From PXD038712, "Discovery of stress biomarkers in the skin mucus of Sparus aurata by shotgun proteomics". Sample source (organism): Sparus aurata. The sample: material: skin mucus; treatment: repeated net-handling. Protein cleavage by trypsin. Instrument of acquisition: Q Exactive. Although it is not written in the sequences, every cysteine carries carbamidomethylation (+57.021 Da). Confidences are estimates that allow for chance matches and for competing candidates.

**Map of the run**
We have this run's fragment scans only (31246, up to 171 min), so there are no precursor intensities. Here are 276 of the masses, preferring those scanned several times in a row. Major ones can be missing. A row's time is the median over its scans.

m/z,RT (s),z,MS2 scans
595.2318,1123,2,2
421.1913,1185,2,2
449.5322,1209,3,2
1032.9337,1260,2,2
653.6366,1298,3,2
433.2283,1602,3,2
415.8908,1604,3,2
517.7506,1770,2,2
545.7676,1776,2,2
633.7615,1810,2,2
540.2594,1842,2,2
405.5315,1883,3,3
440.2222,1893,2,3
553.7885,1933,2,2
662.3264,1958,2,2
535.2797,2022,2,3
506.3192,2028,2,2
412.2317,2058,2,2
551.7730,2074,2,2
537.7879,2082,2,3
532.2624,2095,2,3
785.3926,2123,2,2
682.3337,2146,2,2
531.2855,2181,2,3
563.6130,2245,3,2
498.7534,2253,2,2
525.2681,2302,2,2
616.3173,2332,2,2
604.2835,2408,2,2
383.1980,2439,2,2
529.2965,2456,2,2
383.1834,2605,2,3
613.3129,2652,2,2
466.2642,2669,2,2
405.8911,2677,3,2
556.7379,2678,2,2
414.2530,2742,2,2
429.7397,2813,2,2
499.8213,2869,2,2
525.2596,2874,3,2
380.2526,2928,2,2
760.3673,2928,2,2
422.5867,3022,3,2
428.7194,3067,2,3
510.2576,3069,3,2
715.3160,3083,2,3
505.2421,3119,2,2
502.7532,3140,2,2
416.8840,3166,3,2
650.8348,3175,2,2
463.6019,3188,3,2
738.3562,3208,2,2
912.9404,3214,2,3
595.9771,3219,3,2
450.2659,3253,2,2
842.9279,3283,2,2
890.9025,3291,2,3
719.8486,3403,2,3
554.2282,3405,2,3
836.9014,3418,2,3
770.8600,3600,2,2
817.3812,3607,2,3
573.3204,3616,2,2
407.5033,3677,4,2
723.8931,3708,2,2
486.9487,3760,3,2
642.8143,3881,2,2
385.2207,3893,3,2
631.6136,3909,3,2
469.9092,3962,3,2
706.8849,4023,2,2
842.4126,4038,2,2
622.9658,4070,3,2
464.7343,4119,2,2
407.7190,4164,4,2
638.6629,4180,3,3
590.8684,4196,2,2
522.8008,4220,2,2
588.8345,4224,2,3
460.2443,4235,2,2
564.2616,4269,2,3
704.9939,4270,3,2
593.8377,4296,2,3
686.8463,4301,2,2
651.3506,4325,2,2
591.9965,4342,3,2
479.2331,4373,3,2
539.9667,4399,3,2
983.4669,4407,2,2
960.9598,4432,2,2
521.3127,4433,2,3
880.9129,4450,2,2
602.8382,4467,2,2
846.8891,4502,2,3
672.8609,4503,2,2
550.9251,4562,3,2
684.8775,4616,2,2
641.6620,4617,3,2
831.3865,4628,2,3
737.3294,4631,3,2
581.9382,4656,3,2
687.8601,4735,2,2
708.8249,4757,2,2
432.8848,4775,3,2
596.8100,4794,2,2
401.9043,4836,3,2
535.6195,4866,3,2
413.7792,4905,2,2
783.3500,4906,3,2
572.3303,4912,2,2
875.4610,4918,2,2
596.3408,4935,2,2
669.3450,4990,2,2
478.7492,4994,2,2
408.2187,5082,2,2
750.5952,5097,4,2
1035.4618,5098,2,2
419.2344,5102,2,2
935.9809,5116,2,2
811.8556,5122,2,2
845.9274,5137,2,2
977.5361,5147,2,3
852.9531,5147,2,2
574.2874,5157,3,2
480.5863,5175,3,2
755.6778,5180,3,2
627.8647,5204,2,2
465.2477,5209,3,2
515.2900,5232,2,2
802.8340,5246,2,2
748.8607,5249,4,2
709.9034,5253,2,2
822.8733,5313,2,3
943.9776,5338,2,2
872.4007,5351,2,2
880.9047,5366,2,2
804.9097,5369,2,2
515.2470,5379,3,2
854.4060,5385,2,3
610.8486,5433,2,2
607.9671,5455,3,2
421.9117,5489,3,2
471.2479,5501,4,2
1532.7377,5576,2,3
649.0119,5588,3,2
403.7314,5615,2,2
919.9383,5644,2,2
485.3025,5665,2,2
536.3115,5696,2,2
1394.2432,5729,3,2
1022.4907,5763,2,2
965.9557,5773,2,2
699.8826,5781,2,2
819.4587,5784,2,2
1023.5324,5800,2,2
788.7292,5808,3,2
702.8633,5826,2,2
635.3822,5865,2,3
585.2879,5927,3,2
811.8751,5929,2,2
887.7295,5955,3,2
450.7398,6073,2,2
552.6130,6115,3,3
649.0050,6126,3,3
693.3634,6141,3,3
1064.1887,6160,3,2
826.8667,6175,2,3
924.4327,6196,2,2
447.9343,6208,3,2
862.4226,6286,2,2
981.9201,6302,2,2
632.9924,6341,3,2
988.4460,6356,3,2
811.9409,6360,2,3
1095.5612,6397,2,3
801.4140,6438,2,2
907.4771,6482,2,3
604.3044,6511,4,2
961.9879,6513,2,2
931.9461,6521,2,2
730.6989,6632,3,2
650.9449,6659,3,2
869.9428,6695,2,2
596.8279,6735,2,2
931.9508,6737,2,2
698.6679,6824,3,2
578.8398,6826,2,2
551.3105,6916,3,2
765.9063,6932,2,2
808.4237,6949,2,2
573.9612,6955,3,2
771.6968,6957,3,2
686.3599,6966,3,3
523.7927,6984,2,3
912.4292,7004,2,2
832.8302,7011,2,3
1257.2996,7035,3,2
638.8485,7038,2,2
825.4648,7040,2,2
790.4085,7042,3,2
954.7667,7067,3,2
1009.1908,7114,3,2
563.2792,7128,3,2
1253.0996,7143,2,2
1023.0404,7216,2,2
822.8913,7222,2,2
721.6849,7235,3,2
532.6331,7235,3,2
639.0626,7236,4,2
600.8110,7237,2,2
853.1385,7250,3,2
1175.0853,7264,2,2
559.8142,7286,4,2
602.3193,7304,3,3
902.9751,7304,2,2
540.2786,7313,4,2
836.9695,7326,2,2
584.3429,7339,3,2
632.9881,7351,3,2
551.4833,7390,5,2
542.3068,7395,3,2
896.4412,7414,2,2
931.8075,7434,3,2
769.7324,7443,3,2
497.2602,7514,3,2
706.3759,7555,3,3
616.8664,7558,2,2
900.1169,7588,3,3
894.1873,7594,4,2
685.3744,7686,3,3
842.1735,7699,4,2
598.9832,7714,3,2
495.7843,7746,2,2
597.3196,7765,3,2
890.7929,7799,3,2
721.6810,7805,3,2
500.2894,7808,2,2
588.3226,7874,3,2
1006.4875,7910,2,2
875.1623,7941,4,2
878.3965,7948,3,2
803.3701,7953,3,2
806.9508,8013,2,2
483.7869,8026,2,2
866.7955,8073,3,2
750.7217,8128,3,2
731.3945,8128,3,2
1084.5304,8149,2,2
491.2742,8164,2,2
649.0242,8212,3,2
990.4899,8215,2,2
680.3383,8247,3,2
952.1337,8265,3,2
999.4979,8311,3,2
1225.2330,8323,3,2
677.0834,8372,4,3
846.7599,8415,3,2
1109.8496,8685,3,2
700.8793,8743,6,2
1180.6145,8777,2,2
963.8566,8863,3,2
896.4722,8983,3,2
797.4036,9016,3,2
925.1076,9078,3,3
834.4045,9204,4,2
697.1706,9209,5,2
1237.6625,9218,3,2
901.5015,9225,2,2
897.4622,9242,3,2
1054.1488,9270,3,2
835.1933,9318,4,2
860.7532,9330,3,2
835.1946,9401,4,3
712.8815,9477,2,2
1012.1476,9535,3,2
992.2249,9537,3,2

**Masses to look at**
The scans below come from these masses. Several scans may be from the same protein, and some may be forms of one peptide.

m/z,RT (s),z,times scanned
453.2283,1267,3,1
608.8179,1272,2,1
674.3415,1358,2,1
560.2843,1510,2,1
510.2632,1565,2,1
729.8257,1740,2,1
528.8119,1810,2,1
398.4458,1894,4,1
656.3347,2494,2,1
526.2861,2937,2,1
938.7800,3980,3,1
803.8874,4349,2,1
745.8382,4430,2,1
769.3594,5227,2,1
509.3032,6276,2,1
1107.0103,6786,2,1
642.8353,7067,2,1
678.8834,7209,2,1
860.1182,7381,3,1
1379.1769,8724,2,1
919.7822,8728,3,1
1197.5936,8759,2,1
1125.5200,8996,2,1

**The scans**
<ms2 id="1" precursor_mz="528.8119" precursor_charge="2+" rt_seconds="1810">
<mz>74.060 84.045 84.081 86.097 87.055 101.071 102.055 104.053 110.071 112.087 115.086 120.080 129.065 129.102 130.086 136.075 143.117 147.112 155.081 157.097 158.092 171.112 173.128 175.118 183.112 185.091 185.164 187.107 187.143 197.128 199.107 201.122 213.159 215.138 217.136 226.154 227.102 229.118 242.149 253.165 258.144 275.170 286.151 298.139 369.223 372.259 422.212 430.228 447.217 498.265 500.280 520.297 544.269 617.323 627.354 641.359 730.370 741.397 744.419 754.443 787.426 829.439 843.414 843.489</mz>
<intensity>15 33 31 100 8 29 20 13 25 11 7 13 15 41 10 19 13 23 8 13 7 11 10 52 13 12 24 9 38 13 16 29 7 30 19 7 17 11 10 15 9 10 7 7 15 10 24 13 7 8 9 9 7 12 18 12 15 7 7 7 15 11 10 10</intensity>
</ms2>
Peptide: IREEIIQR (98%)
From: 5'-3' exoribonuclease (XRN2, A0A671WZZ8)
Peaks accounted for:
  84.045 imm(E-H2O)
  86.097 imm(L/I)
  101.071 imm(Q)
  102.055 imm(E)
  112.087 imm(R-NH3)
  158.092 y1-NH3
  175.118 y1
  253.165 b2-NH3
  286.151 y2-NH3
  520.297 parent-NH3++
  641.359 b5
  754.443 b6
  787.426 y6

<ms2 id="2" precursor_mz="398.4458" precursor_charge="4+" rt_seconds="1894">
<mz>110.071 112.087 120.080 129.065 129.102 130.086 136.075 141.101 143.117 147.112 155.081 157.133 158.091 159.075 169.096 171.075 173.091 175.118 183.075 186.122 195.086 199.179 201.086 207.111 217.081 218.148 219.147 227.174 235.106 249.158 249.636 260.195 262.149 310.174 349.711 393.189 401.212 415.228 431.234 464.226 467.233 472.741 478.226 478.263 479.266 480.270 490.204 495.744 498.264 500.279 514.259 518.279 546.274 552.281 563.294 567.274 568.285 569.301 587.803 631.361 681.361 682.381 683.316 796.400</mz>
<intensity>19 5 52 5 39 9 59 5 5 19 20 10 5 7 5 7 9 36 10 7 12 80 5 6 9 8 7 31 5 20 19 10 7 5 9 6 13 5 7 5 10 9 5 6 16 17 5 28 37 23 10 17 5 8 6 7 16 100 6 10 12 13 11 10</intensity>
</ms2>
Peptide: EATDAIGHLDHQQR (99%)
From: Interleukin enhancer binding factor 3b (ILF3, A0A671Y3T2)
Peaks accounted for:
  110.071 imm(H)
  112.087 imm(R-NH3)
  158.091 y1-NH3
  173.091 a2
  175.118 y1
  183.075 b2-H2O
  201.086 b2
  431.234 y3
  464.226 y12+++
  467.233 y7++
  495.744 y8++
  552.281 y9++
  587.803 y10++
  683.316 y5
  796.400 y6

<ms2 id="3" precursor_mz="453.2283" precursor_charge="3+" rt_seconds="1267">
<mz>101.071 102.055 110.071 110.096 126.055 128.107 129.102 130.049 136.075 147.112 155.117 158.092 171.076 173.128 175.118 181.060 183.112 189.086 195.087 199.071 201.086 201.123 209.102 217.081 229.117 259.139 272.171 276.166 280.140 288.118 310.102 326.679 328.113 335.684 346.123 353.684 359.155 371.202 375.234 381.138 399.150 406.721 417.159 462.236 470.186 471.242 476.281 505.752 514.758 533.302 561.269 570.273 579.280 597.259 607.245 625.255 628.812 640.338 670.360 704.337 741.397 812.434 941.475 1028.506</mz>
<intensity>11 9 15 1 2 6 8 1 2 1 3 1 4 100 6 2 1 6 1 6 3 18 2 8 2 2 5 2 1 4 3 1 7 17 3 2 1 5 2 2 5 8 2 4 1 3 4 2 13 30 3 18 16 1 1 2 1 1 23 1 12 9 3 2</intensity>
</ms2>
Peptide: TVESEAAHGTVTR (99%)
From: Isocitrate dehydrogenase [NADP] (IDH1, A0A671YFF8)
Peaks accounted for:
  102.055 imm(E)
  110.071 imm(H)
  158.092 y1-NH3
  173.128 a2
  175.118 y1
  183.112 b2-H2O
  189.086 int. ES-CO
  195.087 int. HG
  199.071 int. ES-H2O
  201.086 int. EA
  201.123 b2
  209.102 int. AH
  217.081 int. ES
  229.117 int. VE
  259.139 y2-NH3
  276.166 y2
  280.140 int. AAH
  288.118 int. SEA
  326.679 y6-H2O++
  328.113 int. ESE-H2O
  335.684 y6++
  346.123 int. ESE
  359.155 int. SEAA
  371.202 y7++
  375.234 y3
  406.721 y8++
  417.159 int. ESEA
  462.236 y9-H2O++
  471.242 y9++
  476.281 y4
  505.752 y10-H2O++
  514.758 y10++
  533.302 y5
  570.273 y11-H2O++
  579.280 y11++
  628.812 y12++
  670.360 y6
  741.397 y7
  812.434 y8
  941.475 y9
  1028.506 y10

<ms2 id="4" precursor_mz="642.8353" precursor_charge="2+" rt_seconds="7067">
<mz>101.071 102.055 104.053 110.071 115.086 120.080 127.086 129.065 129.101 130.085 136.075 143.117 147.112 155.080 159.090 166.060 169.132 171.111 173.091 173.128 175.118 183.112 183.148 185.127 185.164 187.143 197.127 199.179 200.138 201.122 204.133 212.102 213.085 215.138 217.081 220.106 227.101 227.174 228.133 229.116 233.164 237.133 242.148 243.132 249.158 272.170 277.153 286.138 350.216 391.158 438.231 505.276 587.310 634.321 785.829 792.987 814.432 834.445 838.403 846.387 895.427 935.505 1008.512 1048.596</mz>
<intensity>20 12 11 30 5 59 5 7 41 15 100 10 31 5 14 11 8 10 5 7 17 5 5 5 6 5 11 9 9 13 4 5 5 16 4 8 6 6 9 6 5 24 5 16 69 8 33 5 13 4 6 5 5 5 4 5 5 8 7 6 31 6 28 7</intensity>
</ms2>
Peptide: YLLGGFECVVK (99%)
From: Eukaryotic translation initiation factor 5 (EIF5, A0A671WK97)
Peaks accounted for:
  102.055 imm(E)
  120.080 imm(F)
  129.101 y1-H2O
  130.085 y1-NH3
  136.075 imm(Y)
  143.117 int. LG-CO
  147.112 y1
  171.111 int. LG
  199.179 int. LL-CO
  227.174 int. LL
  228.133 int. LGG
  249.158 a2
  277.153 b2
  391.158 int. GGFE
  505.276 y4
  634.321 y5
  838.403 y7
  895.427 y8
  1008.512 y9

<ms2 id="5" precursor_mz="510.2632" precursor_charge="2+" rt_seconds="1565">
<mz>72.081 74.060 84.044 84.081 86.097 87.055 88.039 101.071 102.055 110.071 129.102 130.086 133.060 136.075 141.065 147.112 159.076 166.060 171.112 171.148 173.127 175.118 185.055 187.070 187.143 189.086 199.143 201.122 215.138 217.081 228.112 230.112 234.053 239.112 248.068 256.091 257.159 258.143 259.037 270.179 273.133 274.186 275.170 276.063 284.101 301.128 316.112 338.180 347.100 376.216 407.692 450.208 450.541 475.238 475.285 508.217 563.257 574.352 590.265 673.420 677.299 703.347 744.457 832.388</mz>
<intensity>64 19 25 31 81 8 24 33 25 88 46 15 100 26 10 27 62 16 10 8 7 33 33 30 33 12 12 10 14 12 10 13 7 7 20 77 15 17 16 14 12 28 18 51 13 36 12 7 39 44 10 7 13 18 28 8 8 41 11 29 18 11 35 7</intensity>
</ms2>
Peptide: DCAVVVTQK (99%)
From: Proteasome subunit alpha type (LOC115573545, A0A671VIW7)
Peaks accounted for:
  72.081 imm(V)
  74.060 imm(T)
  84.044 imm(Q-NH3)
  84.081 imm(K-NH3)
  88.039 a1
  101.071 imm(Q)
  129.102 y1-H2O
  130.086 y1-NH3
  147.112 y1
  248.068 a2
  257.159 y2-H2O
  258.143 y2-NH3
  270.179 int. AVV
  275.170 y2
  276.063 b2
  347.100 b3
  376.216 y3
  475.285 y4
  574.352 y5
  673.420 y6
  744.457 y7

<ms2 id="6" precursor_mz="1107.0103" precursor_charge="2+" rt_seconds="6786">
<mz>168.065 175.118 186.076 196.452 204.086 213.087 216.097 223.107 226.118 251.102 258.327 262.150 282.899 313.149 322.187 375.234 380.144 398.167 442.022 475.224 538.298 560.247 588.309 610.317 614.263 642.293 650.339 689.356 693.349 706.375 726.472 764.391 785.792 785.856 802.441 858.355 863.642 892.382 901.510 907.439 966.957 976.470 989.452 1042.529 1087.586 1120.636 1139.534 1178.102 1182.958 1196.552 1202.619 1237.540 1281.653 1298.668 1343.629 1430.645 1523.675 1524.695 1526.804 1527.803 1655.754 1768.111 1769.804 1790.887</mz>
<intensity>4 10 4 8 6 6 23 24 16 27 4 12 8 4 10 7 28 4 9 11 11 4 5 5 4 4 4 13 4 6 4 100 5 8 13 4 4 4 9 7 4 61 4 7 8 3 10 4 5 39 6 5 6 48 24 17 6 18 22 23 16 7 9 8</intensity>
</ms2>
Peptide: TNIDGGPQSFGYPDPEYLSR (99%)
From: E3 ubiquitin-protein ligase (LOC115584388, A0A671XRB0)
Peaks accounted for:
  175.118 y1
  213.087 int. PD
  216.097 b2
  226.118 int. PQ
  262.150 y2
  313.149 int. PQS
  375.234 y3
  538.298 y4
  764.391 y6
  976.470 y8
  1139.534 y9
  1196.552 y10
  1237.540 b12
  1343.629 y11
  1430.645 y12
  1655.754 y14
  1769.804 y16

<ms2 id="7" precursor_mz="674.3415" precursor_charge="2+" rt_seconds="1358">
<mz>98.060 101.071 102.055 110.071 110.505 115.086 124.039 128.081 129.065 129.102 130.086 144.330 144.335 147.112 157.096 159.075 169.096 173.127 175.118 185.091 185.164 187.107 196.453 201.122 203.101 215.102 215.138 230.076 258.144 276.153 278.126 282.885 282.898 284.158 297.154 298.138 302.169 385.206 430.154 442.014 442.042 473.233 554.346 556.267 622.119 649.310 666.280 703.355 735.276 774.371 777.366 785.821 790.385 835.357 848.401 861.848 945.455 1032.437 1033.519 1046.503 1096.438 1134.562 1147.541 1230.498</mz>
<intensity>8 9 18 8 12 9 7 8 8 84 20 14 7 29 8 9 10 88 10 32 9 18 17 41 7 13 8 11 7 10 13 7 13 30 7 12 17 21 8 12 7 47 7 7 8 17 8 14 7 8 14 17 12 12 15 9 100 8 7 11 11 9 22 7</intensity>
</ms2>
Peptide: SITTPAQTENSAK (99%)
From: Gastrula zinc finger protein XlCGF48.2-like (LOC115595450, A0A671Z2J0)
Peaks accounted for:
  101.071 imm(Q)
  102.055 imm(E)
  129.102 y1-H2O
  130.086 y1-NH3
  147.112 y1
  159.075 int. SA
  169.096 int. PA
  173.127 a2
  185.091 int. TT-H2O
  201.122 b2
  203.101 int. TT
  215.138 int. IT
  284.158 b3-H2O
  297.154 int. PAQ
  302.169 b3
  385.206 b4-H2O
  473.233 y9++
  649.310 y6
  777.366 y7
  848.401 y8
  945.455 y9
  1046.503 y10
  1147.541 y11

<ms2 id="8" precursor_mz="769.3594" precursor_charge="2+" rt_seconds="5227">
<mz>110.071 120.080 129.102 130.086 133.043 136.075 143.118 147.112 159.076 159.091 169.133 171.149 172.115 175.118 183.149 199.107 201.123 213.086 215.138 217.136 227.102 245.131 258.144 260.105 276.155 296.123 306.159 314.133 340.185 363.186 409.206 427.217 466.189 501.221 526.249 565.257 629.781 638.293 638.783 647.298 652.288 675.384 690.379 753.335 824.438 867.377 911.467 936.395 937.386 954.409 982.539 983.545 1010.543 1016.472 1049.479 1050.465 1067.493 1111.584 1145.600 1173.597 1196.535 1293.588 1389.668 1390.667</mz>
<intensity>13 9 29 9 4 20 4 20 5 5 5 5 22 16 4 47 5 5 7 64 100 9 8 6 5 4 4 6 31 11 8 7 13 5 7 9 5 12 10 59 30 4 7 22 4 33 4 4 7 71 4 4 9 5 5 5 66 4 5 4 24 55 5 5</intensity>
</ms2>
Peptide: MIPELSNTSVCMR (99%)
From: 5'-nucleotidase (NT5C3B, A0A671XPD1)
Peaks accounted for:
  133.043 imm(C(cam))
  175.118 y1
  199.107 int. PE-CO
  201.123 int. LS
  217.136 a2
  227.102 int. PE
  245.131 b2
  260.105 int. VC
  306.159 y2
  340.185 int. IPE
  427.217 int. PELS
  466.189 y3
  565.257 y4
  638.293 y11-H2O++
  638.783 y11-NH3++
  647.298 y11++
  652.288 y5
  753.335 y6
  867.377 y7
  936.395 y8-H2O
  937.386 y8-NH3
  954.409 y8
  1049.479 y9-H2O
  1050.465 y9-NH3
  1067.493 y9
  1196.535 y10
  1293.588 y11

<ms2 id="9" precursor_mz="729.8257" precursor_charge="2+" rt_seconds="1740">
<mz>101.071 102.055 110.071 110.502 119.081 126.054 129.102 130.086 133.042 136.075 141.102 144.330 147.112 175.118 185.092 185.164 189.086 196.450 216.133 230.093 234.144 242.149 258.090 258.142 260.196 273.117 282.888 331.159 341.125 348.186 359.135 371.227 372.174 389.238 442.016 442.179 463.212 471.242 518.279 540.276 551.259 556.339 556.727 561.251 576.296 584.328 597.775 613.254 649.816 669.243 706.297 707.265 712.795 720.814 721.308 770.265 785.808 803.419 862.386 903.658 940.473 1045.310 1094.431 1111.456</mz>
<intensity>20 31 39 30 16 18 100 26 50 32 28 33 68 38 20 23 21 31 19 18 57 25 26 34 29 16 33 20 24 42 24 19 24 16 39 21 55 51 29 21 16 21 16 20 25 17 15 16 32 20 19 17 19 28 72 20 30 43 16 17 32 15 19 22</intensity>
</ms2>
Peptide: CPTCHNILDNSK (99%)
From: 5'-nucleotidase (NT5C3B, A0A671XPD1)
Peaks accounted for:
  110.071 imm(H)
  129.102 y1-H2O
  130.086 y1-NH3
  133.042 a1
  147.112 y1
  216.133 y2-H2O
  230.093 a2
  234.144 y2
  258.090 b2
  331.159 y3-NH3
  341.125 b3-H2O
  348.186 y3
  359.135 b3
  442.179 b7++
  463.212 y4
  576.296 y5
  613.254 b10++
  720.814 parent-H2O++
  721.308 parent-NH3++
  770.265 b6
  803.419 y7
  940.473 y8
  1094.431 b9-NH3
  1111.456 b9

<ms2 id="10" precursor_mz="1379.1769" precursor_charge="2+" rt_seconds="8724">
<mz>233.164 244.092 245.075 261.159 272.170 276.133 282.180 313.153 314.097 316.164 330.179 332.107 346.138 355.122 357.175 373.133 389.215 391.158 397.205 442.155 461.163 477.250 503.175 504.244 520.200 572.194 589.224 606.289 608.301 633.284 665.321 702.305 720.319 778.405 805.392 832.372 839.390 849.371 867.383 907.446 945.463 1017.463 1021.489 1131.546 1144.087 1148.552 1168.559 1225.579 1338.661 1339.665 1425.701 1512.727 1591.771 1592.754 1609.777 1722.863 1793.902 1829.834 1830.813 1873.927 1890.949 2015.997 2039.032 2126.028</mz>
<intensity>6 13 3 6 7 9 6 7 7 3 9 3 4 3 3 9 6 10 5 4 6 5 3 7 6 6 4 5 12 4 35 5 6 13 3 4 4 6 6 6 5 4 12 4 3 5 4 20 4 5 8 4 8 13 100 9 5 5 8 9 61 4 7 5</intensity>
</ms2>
Peptide: LFQDESFPALPSSLGFNELGPNSYK (99%)
From: Calpain-2 catalytic subunit (CAPN2, A0A671TE09)
Peaks accounted for:
  233.164 a2
  244.092 int. QD
  245.075 int. DE
  261.159 b2
  276.133 int. FQ
  282.180 int. PAL
  314.097 int. DES-H2O
  316.164 int. FPA
  332.107 int. DES
  355.122 int. QDE-H2O
  357.175 int. NEL
  373.133 int. QDE
  389.215 b3
  391.158 int. FQD
  397.205 y3
  504.244 b4
  520.200 int. FQDE
  608.301 y5
  633.284 b5
  665.321 y6
  702.305 b6-H2O
  720.319 b6
  778.405 y7
  805.392 y15++
  839.390 a7
  849.371 b7-H2O
  867.383 b7
  907.446 y8
  1017.463 b9-H2O
  1021.489 y9
  1148.552 b10
  1168.559 y10
  1225.579 y11
  1338.661 y12
  1339.665 y12 13C
  1425.701 y13
  1512.727 y14
  1591.771 y15-H2O
  1592.754 y15-NH3
  1609.777 y15
  1722.863 y16
  1793.902 y17
  1873.927 y18-NH3
  1890.949 y18

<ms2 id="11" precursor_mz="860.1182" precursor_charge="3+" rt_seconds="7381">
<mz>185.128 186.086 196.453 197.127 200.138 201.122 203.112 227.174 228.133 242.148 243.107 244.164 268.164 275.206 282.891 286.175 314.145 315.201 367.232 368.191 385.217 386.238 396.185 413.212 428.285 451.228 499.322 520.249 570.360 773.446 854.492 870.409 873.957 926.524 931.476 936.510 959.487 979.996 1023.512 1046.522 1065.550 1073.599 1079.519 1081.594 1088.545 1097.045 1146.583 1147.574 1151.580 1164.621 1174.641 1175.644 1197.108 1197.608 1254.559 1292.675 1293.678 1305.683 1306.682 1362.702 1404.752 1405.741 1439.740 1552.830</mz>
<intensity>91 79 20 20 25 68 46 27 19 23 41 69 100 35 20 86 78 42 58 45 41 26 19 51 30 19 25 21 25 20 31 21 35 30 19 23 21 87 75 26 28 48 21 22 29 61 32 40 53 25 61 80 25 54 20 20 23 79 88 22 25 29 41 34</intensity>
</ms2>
Peptide: unidentified

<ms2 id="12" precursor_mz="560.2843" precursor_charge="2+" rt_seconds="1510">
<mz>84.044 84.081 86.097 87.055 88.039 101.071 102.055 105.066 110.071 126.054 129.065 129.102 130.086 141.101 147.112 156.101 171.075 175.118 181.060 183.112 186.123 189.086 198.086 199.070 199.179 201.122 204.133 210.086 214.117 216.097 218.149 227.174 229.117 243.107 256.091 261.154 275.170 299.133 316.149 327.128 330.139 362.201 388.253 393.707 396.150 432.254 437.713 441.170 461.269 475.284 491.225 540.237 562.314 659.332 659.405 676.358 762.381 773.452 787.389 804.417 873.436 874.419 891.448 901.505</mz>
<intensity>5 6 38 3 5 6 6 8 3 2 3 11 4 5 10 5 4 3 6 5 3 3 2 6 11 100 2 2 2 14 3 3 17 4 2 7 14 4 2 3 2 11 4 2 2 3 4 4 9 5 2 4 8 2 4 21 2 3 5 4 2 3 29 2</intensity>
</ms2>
Peptide: DISQNSSIGAK (99%)
From: 5'-3' exoribonuclease (XRN2, A0A671WZZ8)
Peaks accounted for:
  84.044 imm(Q-NH3)
  84.081 imm(K-NH3)
  86.097 imm(L/I)
  87.055 imm(N)
  88.039 a1
  101.071 imm(Q)
  129.065 int. GA
  129.102 y1-H2O
  130.086 y1-NH3
  147.112 y1
  198.086 int. SQ-H2O
  201.122 a2
  216.097 int. SQ
  218.149 y2
  229.117 b2
  243.107 int. QN
  275.170 y3
  316.149 b3
  330.139 int. SQN
  388.253 y4
  393.707 y8-H2O++
  437.713 y9-NH3++
  475.284 y5
  540.237 b5-H2O
  562.314 y6
  659.332 y7-NH3
  676.358 y7
  787.389 y8-NH3
  804.417 y8
  873.436 y9-H2O
  874.419 y9-NH3
  891.448 y9

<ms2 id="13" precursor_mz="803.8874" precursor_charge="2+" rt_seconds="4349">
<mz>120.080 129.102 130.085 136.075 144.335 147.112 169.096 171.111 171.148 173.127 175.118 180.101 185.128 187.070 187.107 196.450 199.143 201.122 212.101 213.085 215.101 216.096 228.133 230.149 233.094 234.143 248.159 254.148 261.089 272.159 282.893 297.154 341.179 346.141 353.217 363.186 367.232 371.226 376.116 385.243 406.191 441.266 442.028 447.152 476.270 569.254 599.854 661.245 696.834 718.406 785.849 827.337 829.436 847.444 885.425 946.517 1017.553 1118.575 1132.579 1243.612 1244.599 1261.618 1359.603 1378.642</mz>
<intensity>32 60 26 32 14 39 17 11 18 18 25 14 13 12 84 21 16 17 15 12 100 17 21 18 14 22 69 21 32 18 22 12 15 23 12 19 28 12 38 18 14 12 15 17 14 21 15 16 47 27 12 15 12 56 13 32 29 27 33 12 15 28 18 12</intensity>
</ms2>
Peptide: DVMEDAVENKLDTK (99%)
From: Syntaxin binding protein 3 (STXBP3, A0A671TQL4)
Peaks accounted for:
  129.102 y1-H2O
  130.085 y1-NH3
  147.112 y1
  171.111 int. AV
  187.070 int. DA
  187.107 a2
  215.101 b2
  230.149 y2-H2O
  233.094 int. ME-CO
  248.159 y2
  261.089 int. ME
  346.141 b3
  363.186 y3
  376.116 int. MED
  447.152 int. MEDA
  476.270 y4
  661.245 b6
  696.834 y12++
  718.406 y6
  829.436 y7-H2O
  847.444 y7
  946.517 y8
  1017.553 y9
  1132.579 y10
  1243.612 y11-H2O
  1261.618 y11
  1359.603 b12

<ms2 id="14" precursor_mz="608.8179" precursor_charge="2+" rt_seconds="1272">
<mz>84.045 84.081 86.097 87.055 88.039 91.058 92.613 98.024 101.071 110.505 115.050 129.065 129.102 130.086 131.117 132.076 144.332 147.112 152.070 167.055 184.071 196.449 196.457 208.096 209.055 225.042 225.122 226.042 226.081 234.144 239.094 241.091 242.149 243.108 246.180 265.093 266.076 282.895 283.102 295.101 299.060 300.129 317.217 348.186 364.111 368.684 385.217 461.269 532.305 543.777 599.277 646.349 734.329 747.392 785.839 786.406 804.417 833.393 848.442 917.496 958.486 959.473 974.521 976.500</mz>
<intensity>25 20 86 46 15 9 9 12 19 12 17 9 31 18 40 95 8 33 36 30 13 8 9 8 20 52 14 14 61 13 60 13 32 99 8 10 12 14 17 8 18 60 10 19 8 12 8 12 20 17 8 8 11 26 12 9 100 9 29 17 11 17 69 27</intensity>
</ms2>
Peptide: NQGIGTNSQAVK (99%)
From: Calpain-2 catalytic subunit (CAPN2, A0A671TE09)
Peaks accounted for:
  84.045 imm(Q-NH3)
  84.081 imm(K-NH3)
  86.097 imm(L/I)
  87.055 a1
  101.071 imm(Q)
  129.102 y1-H2O
  130.086 y1-NH3
  147.112 y1
  226.081 b2-NH3
  243.108 b2
  246.180 y2
  283.102 b3-NH3
  300.129 b3
  317.217 y3
  532.305 y5
  646.349 y6
  747.392 y7
  786.406 y8-H2O
  804.417 y8
  917.496 y9
  974.521 y10

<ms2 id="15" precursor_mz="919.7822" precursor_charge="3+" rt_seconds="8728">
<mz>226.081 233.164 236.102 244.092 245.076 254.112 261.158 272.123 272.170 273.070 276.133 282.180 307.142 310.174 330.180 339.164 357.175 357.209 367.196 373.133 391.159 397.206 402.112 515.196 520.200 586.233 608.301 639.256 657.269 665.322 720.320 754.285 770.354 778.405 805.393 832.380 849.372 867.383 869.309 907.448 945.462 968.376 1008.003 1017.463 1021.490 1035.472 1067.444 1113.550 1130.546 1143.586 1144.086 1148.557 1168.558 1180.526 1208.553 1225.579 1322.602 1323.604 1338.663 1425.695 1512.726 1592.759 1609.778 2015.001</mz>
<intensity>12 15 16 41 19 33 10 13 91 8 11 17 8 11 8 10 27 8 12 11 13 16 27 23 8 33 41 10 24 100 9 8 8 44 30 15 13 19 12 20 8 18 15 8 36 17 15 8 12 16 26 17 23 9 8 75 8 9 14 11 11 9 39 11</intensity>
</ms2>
Same neutral mass as scan 10, at another charge and at about the same time. Recurring here: scan 10's y9, y10, y11, y12, y13, y14, y15 and y15++.
Peptide: LFQDESFPALPSSLGFNELGPNSYK (99%)
From: Calpain-2 catalytic subunit (CAPN2, A0A671TE09)
Peaks accounted for:
  233.164 a2
  244.092 int. QD
  245.076 int. DE
  254.112 int. PSS-H2O
  261.158 b2
  272.123 int. PSS
  276.133 int. FQ
  282.180 int. PAL
  310.174 y2
  339.164 int. NEL-H2O
  357.175 int. NEL
  373.133 int. QDE
  391.159 int. FQD
  397.206 y3
  520.200 int. FQDE
  608.301 y5
  665.322 y6
  720.320 b6
  778.405 y7
  805.393 y15++
  849.372 b7-H2O
  867.383 b7
  907.448 y8
  1017.463 b9-H2O
  1021.490 y9
  1035.472 b9
  1130.546 b10-H2O
  1148.557 b10
  1168.558 y10
  1208.553 y11-NH3
  1225.579 y11
  1338.663 y12
  1425.695 y13
  1512.726 y14
  1592.759 y15-NH3
  1609.778 y15

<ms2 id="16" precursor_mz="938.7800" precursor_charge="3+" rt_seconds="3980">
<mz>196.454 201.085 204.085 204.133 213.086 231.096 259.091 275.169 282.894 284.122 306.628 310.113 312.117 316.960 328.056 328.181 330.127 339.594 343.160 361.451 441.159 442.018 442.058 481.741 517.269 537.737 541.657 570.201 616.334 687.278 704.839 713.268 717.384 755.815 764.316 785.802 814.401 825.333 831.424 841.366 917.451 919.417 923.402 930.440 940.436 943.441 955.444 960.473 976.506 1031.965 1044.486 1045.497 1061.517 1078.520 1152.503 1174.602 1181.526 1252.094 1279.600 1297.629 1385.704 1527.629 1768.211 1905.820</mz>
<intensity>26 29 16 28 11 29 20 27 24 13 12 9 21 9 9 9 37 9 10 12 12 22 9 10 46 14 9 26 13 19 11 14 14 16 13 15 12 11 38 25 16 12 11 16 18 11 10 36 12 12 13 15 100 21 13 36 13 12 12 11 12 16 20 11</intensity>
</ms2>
Peptide: EEAEEVKPEEQNDLLTENTVNQAGK (99%)
From: Probable serine/threonine-protein kinase kinX (zgc:66433, A0A671Y4C1)
Peaks accounted for:
  201.085 int. EA
  204.133 y2
  231.096 a2
  259.091 b2
  275.169 y3
  312.117 b3-H2O
  330.127 b3
  343.160 int. NDL
  441.159 b4-H2O
  517.269 y5
  570.201 b5-H2O
  616.334 y6
  687.278 b6
  713.268 int. PEEQND
  717.384 y7
  755.815 b13-NH3++
  764.316 b13++
  814.401 y8-NH3
  831.424 y8
  919.417 b16-NH3++
  943.441 y9-NH3
  960.473 y9
  1044.486 y10-NH3
  1045.497 y10-NH3 13C
  1061.517 y10
  1152.503 b10-H2O
  1174.602 y11
  1527.629 b13

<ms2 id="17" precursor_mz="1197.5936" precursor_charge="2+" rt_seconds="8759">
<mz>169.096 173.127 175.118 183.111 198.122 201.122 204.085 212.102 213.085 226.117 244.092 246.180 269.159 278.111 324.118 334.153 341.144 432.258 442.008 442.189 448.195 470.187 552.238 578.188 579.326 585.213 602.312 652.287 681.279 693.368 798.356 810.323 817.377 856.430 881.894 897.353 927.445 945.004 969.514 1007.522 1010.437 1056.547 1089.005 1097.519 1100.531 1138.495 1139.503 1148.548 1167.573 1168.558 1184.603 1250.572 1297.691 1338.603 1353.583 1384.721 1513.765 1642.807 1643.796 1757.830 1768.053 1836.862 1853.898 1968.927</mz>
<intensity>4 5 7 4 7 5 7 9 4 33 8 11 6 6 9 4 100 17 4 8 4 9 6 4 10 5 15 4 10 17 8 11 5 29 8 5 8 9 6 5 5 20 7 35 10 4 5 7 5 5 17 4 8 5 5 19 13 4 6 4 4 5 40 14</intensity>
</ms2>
Peptide: VTPQDPNEESLQSIYNFWVK (90%)
From: Nucleolar and coiled-body phosphoprotein 1 (nolc1, A0A671YKV0)
Peaks accounted for:
  173.127 a2
  183.111 b2-H2O
  198.122 int. PQ-CO
  201.122 b2
  212.102 int. PN
  213.085 int. DP
  226.117 int. PQ
  244.092 int. QD
  246.180 y2
  278.111 int. YN
  334.153 int. FW
  341.144 int. PQD
  432.258 y3
  442.189 int. TPQD
  448.195 int. NFW
  470.187 int. PNEE
  552.238 int. PQDPN
  579.326 y4
  681.279 int. PQDPNE
  693.368 y5
  856.430 y6
  927.445 y15++
  969.514 y7
  1010.437 b9
  1056.547 y8
  1089.005 y18-NH3++
  1097.519 y18++
  1167.573 y9-NH3
  1184.603 y9
  1297.691 y10
  1338.603 b12
  1384.721 y11
  1513.765 y12
  1642.807 y13
  1643.796 y13 13C
  1836.862 y15-NH3
  1853.898 y15
  1968.927 y16

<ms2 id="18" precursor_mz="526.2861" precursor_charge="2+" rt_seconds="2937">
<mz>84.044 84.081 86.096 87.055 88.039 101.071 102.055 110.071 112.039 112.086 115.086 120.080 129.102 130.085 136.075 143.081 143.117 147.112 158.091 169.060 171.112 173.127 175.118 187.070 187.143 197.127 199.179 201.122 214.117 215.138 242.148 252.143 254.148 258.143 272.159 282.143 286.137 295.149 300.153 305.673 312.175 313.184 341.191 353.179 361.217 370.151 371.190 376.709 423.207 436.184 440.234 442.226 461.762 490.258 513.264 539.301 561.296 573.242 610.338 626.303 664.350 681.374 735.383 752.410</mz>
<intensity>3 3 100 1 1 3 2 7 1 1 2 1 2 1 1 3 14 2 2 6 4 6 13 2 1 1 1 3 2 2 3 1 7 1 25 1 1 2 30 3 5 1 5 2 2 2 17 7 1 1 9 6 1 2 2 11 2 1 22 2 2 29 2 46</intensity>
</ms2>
Peptide: (+42.01)-SGIAAAVQHR (99%)
From: Calpain-2 catalytic subunit (CAPN2, A0A671TE09)
Peaks accounted for:
  84.044 imm(Q-NH3)
  86.096 imm(L/I)
  101.071 imm(Q)
  102.055 a1
  110.071 imm(H)
  112.086 imm(R-NH3)
  115.086 int. AA-CO
  143.081 int. AA
  143.117 int. GI-CO
  158.091 y1-NH3
  169.060 b2-H2O
  171.112 int. GI
  175.118 y1
  187.070 b2
  214.117 int. AAA
  242.148 int. GIA
  272.159 a3
  282.143 b3-H2O
  295.149 y2-NH3
  300.153 b3
  305.673 y5++
  312.175 y2
  313.184 int. GIAA
  341.191 y6++
  353.179 b4-H2O
  371.190 b4
  376.709 y7++
  423.207 y3-NH3
  440.234 y3
  442.226 b5
  461.762 y9++
  513.264 b6
  539.301 y4
  610.338 y5
  664.350 y6-NH3
  681.374 y6
  735.383 y7-NH3
  752.410 y7

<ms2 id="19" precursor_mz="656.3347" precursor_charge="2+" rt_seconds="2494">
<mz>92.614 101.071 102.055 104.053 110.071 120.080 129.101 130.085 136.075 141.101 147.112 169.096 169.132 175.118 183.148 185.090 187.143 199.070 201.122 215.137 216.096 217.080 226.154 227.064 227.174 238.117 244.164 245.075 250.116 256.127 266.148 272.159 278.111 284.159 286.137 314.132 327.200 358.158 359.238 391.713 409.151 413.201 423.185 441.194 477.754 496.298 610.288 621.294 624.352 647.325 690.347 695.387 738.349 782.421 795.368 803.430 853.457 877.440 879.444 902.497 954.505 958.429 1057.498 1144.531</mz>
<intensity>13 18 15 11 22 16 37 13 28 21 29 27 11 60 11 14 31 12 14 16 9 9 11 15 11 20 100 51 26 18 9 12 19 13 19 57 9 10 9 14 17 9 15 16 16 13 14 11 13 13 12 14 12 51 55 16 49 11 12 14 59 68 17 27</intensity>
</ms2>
Peptide: EDITASAQHALR (99%)
From: Interleukin enhancer binding factor 3b (ILF3, A0A671Y3T2)
Peaks accounted for:
  101.071 imm(Q)
  102.055 a1
  110.071 imm(H)
  175.118 y1
  217.080 a2
  227.064 b2-H2O
  245.075 b2
  358.158 b3
  359.238 y3
  391.713 y7++
  441.194 b4-H2O
  477.754 y9++
  496.298 y4
  624.352 y5
  647.325 parent-H2O++
  695.387 y6
  782.421 y7
  853.457 y8
  954.505 y9
Another precursor seems to contribute: APSVYGGAGGYGTR/2 at m/z 656.82, with b2 169.096, b3 256.127, y6 610.288, y8 738.349, y9 795.368, y10 958.429, y11 1057.498, y12 1144.531

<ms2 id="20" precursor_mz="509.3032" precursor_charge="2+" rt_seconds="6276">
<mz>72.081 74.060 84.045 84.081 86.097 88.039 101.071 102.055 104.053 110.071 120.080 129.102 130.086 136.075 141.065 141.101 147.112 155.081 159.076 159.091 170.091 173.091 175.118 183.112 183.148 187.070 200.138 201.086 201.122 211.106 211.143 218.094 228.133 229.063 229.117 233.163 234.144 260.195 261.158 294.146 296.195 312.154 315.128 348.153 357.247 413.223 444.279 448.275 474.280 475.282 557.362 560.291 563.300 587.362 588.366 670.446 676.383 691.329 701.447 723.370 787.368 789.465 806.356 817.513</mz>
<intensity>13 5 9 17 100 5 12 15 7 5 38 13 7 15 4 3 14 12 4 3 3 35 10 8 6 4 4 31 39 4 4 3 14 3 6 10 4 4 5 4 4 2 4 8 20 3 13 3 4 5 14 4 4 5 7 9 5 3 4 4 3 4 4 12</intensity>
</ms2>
Peptide: AEFLLSPLK (99%)
From: Stathmin (STMN1, A0A671W6H9)
Peaks accounted for:
  84.045 imm(E-H2O)
  84.081 imm(K-NH3)
  86.097 imm(L/I)
  102.055 imm(E)
  120.080 imm(F)
  129.102 y1-H2O
  130.086 y1-NH3
  147.112 y1
  173.091 a2
  183.112 int. LS-H2O
  183.148 int. PL-CO
  201.086 b2
  201.122 int. LS
  211.143 int. PL
  233.163 int. FL-CO
  260.195 y2
  261.158 int. FL
  348.153 b3
  357.247 y3
  444.279 y4
  557.362 y5
  670.446 y6
  817.513 y7

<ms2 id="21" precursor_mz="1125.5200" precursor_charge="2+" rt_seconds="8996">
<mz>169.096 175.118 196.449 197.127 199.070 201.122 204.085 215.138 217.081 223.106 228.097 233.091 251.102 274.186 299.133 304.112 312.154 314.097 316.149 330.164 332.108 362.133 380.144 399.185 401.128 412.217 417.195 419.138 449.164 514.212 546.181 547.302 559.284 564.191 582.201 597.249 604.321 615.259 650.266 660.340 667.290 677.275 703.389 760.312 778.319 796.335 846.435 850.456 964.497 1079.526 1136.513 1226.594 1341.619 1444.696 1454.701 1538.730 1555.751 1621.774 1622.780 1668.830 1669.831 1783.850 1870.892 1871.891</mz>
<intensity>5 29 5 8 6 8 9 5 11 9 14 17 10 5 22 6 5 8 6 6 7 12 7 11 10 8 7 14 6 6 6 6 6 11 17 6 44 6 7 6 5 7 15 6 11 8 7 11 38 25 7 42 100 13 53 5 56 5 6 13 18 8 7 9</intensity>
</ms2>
Peptide: YSESDLTIDFDNFVGCLVR (99%)
From: Calpain-2 catalytic subunit (CAPN2, A0A671TE09)
Peaks accounted for:
  175.118 y1
  197.127 int. LT-H2O
  199.070 int. SE-H2O
  215.138 int. LT
  217.081 int. SE
  223.106 a2
  233.091 b2-H2O
  251.102 b2
  274.186 y2
  304.112 int. SES
  312.154 int. DLT-H2O
  314.097 int. ESD-H2O
  316.149 int. SDL
  330.164 int. DLT
  332.108 int. ESD
  362.133 b3-H2O
  380.144 b3
  417.195 int. SDLT
  419.138 int. SESD
  449.164 b4-H2O
  547.302 y4
  564.191 b5-H2O
  582.201 b5
  604.321 y5
  677.275 b6-H2O
  703.389 y6
  778.319 b7-H2O
  796.335 b7
  850.456 y7
  964.497 y8
  1079.526 y9
  1226.594 y10
  1341.619 y11
  1454.701 y12
  1538.730 y13-NH3
  1555.751 y13
  1668.830 y14
  1669.831 y14 13C
  1783.850 y15
  1870.892 y16
  1871.891 y16 13C

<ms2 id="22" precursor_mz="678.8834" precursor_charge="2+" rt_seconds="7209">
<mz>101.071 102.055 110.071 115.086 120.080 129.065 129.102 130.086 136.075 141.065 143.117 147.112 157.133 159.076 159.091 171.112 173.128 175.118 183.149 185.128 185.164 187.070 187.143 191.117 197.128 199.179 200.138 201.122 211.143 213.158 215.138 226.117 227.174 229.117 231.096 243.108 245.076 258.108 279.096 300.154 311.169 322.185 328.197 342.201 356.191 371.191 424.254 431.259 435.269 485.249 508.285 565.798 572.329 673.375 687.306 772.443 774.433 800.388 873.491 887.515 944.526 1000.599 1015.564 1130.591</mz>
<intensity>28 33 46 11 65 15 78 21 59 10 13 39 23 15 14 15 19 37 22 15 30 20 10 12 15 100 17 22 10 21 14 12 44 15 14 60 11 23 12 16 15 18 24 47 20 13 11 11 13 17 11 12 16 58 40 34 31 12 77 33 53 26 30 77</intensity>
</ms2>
Peptide: LLDAATVTHLFR (99%)
From: Proteasome subunit alpha type (LOC115573545, A0A671VIW7)
Peaks accounted for:
  110.071 imm(H)
  120.080 imm(F)
  159.076 int. DA-CO
  173.128 int. TV-CO
  175.118 y1
  187.070 int. DA
  199.179 a2
  201.122 int. TV
  227.174 b2
  229.117 int. LD
  258.108 int. DAA
  300.154 int. LDA
  322.185 y2
  342.201 b3
  371.191 int. LDAA
  435.269 y3
  508.285 y9++
  565.798 y10++
  572.329 y4
  673.375 y5
  772.443 y6
  873.491 y7
  944.526 y8
  1015.564 y9
  1130.591 y10

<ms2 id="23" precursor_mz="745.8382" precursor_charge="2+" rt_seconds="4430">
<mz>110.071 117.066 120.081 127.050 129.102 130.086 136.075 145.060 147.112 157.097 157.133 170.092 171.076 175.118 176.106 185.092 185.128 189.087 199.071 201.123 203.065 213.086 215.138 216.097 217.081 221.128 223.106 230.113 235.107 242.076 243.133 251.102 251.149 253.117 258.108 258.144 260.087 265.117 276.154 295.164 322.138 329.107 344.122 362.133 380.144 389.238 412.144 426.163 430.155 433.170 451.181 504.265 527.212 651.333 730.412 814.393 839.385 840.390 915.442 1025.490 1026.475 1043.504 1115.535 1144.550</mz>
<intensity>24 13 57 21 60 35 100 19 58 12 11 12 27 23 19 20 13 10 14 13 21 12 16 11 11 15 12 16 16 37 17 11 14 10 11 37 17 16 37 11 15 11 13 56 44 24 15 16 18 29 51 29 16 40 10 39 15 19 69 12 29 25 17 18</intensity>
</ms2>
Peptide: GSDSTQTYFDIEK (99%)
From: ATP synthase peripheral stalk subunit F6, mitochondrial (LOC115587996, A0A671TLB0)
Peaks accounted for:
  117.066 a2
  120.081 imm(F)
  127.050 b2-H2O
  129.102 y1-H2O
  130.086 y1-NH3
  136.075 imm(Y)
  145.060 b2
  147.112 y1
  171.076 int. ST-H2O
  189.087 int. ST
  203.065 int. SD
  215.138 int. IE-CO
  230.113 int. TQ
  242.076 b3-H2O
  243.133 int. IE
  258.144 y2-H2O
  260.087 b3
  265.117 int. TY
  276.154 y2
  329.107 b4-H2O
  389.238 y3
  426.163 int. YFD
  430.155 b5-H2O
  504.265 y4
  527.212 int. TYFD
  651.333 y5
  814.393 y6
  915.442 y7
  1025.490 y8-H2O
  1026.475 y8-NH3
  1043.504 y8
  1144.550 y9

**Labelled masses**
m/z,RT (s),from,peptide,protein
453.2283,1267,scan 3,TVESEAAHGTVTR,IDH1
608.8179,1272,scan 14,NQGIGTNSQAVK,CAPN2
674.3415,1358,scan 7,SITTPAQTENSAK,Gastrula zinc finger protein XlCGF48.2-like (A0A671Z2J0)
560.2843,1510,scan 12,DISQNSSIGAK,XRN2
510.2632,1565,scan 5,DCAVVVTQK,Proteasome subunit alpha type (A0A671VIW7)
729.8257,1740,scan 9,CPTCHNILDNSK,NT5C3B
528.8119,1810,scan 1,IREEIIQR,XRN2
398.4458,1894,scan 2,EATDAIGHLDHQQR,ILF3
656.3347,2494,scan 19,EDITASAQHALR,ILF3
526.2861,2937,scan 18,(+42.01)-SGIAAAVQHR,CAPN2
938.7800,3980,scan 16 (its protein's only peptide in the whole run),EEAEEVKPEEQNDLLTENTVNQAGK,Probable serine/threonine-protein kinase kinX (A0A671Y4C1) (rests on one peptide)
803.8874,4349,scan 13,DVMEDAVENKLDTK,STXBP3
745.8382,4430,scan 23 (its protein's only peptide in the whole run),GSDSTQTYFDIEK,"ATP synthase peripheral stalk subunit F6, mitochondrial (A0A671TLB0) (rests on one peptide)"
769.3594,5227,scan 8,MIPELSNTSVCMR,NT5C3B
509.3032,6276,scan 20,AEFLLSPLK,STMN1
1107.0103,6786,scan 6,TNIDGGPQSFGYPDPEYLSR,E3 ubiquitin-protein ligase (A0A671XRB0)
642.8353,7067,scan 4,YLLGGFECVVK,EIF5
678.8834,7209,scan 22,LLDAATVTHLFR,Proteasome subunit alpha type (A0A671VIW7)
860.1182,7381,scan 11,unknown,-
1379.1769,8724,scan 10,LFQDESFPALPSSLGFNELGPNSYK,CAPN2
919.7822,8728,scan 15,LFQDESFPALPSSLGFNELGPNSYK,CAPN2
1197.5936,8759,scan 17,VTPQDPNEESLQSIYNFWVK,nolc1
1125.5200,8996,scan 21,YSESDLTIDFDNFVGCLVR,CAPN2

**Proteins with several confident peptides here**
- Scans 1 and 12: 2 peptides of 5'-3' exoribonuclease (XRN2, A0A671WZZ8). These scans cover residues 135-142 and 756-766 of its 971 residues.
- Scans 2 and 19: 2 peptides of Interleukin enhancer binding factor 3b (ILF3, A0A671Y3T2). These scans cover residues 294-319 of its 862 residues.
- Scans 5 and 22: 2 peptides of Proteasome subunit alpha type (LOC115573545, A0A671VIW7). These scans cover residues 46-54 and 60-71 of its 254 residues.
- Scans 8 and 9: 2 peptides of 5'-nucleotidase (NT5C3B, A0A671XPD1). These scans cover residues 8-20 and 60-71 of its 296 residues.
- Scans 10, 14, 15, 18 and 21: 4 peptides of Calpain-2 catalytic subunit (CAPN2, A0A671TE09). These scans cover residues 2-11, 15-26, 45-69 and 647-665 of its 691 residues.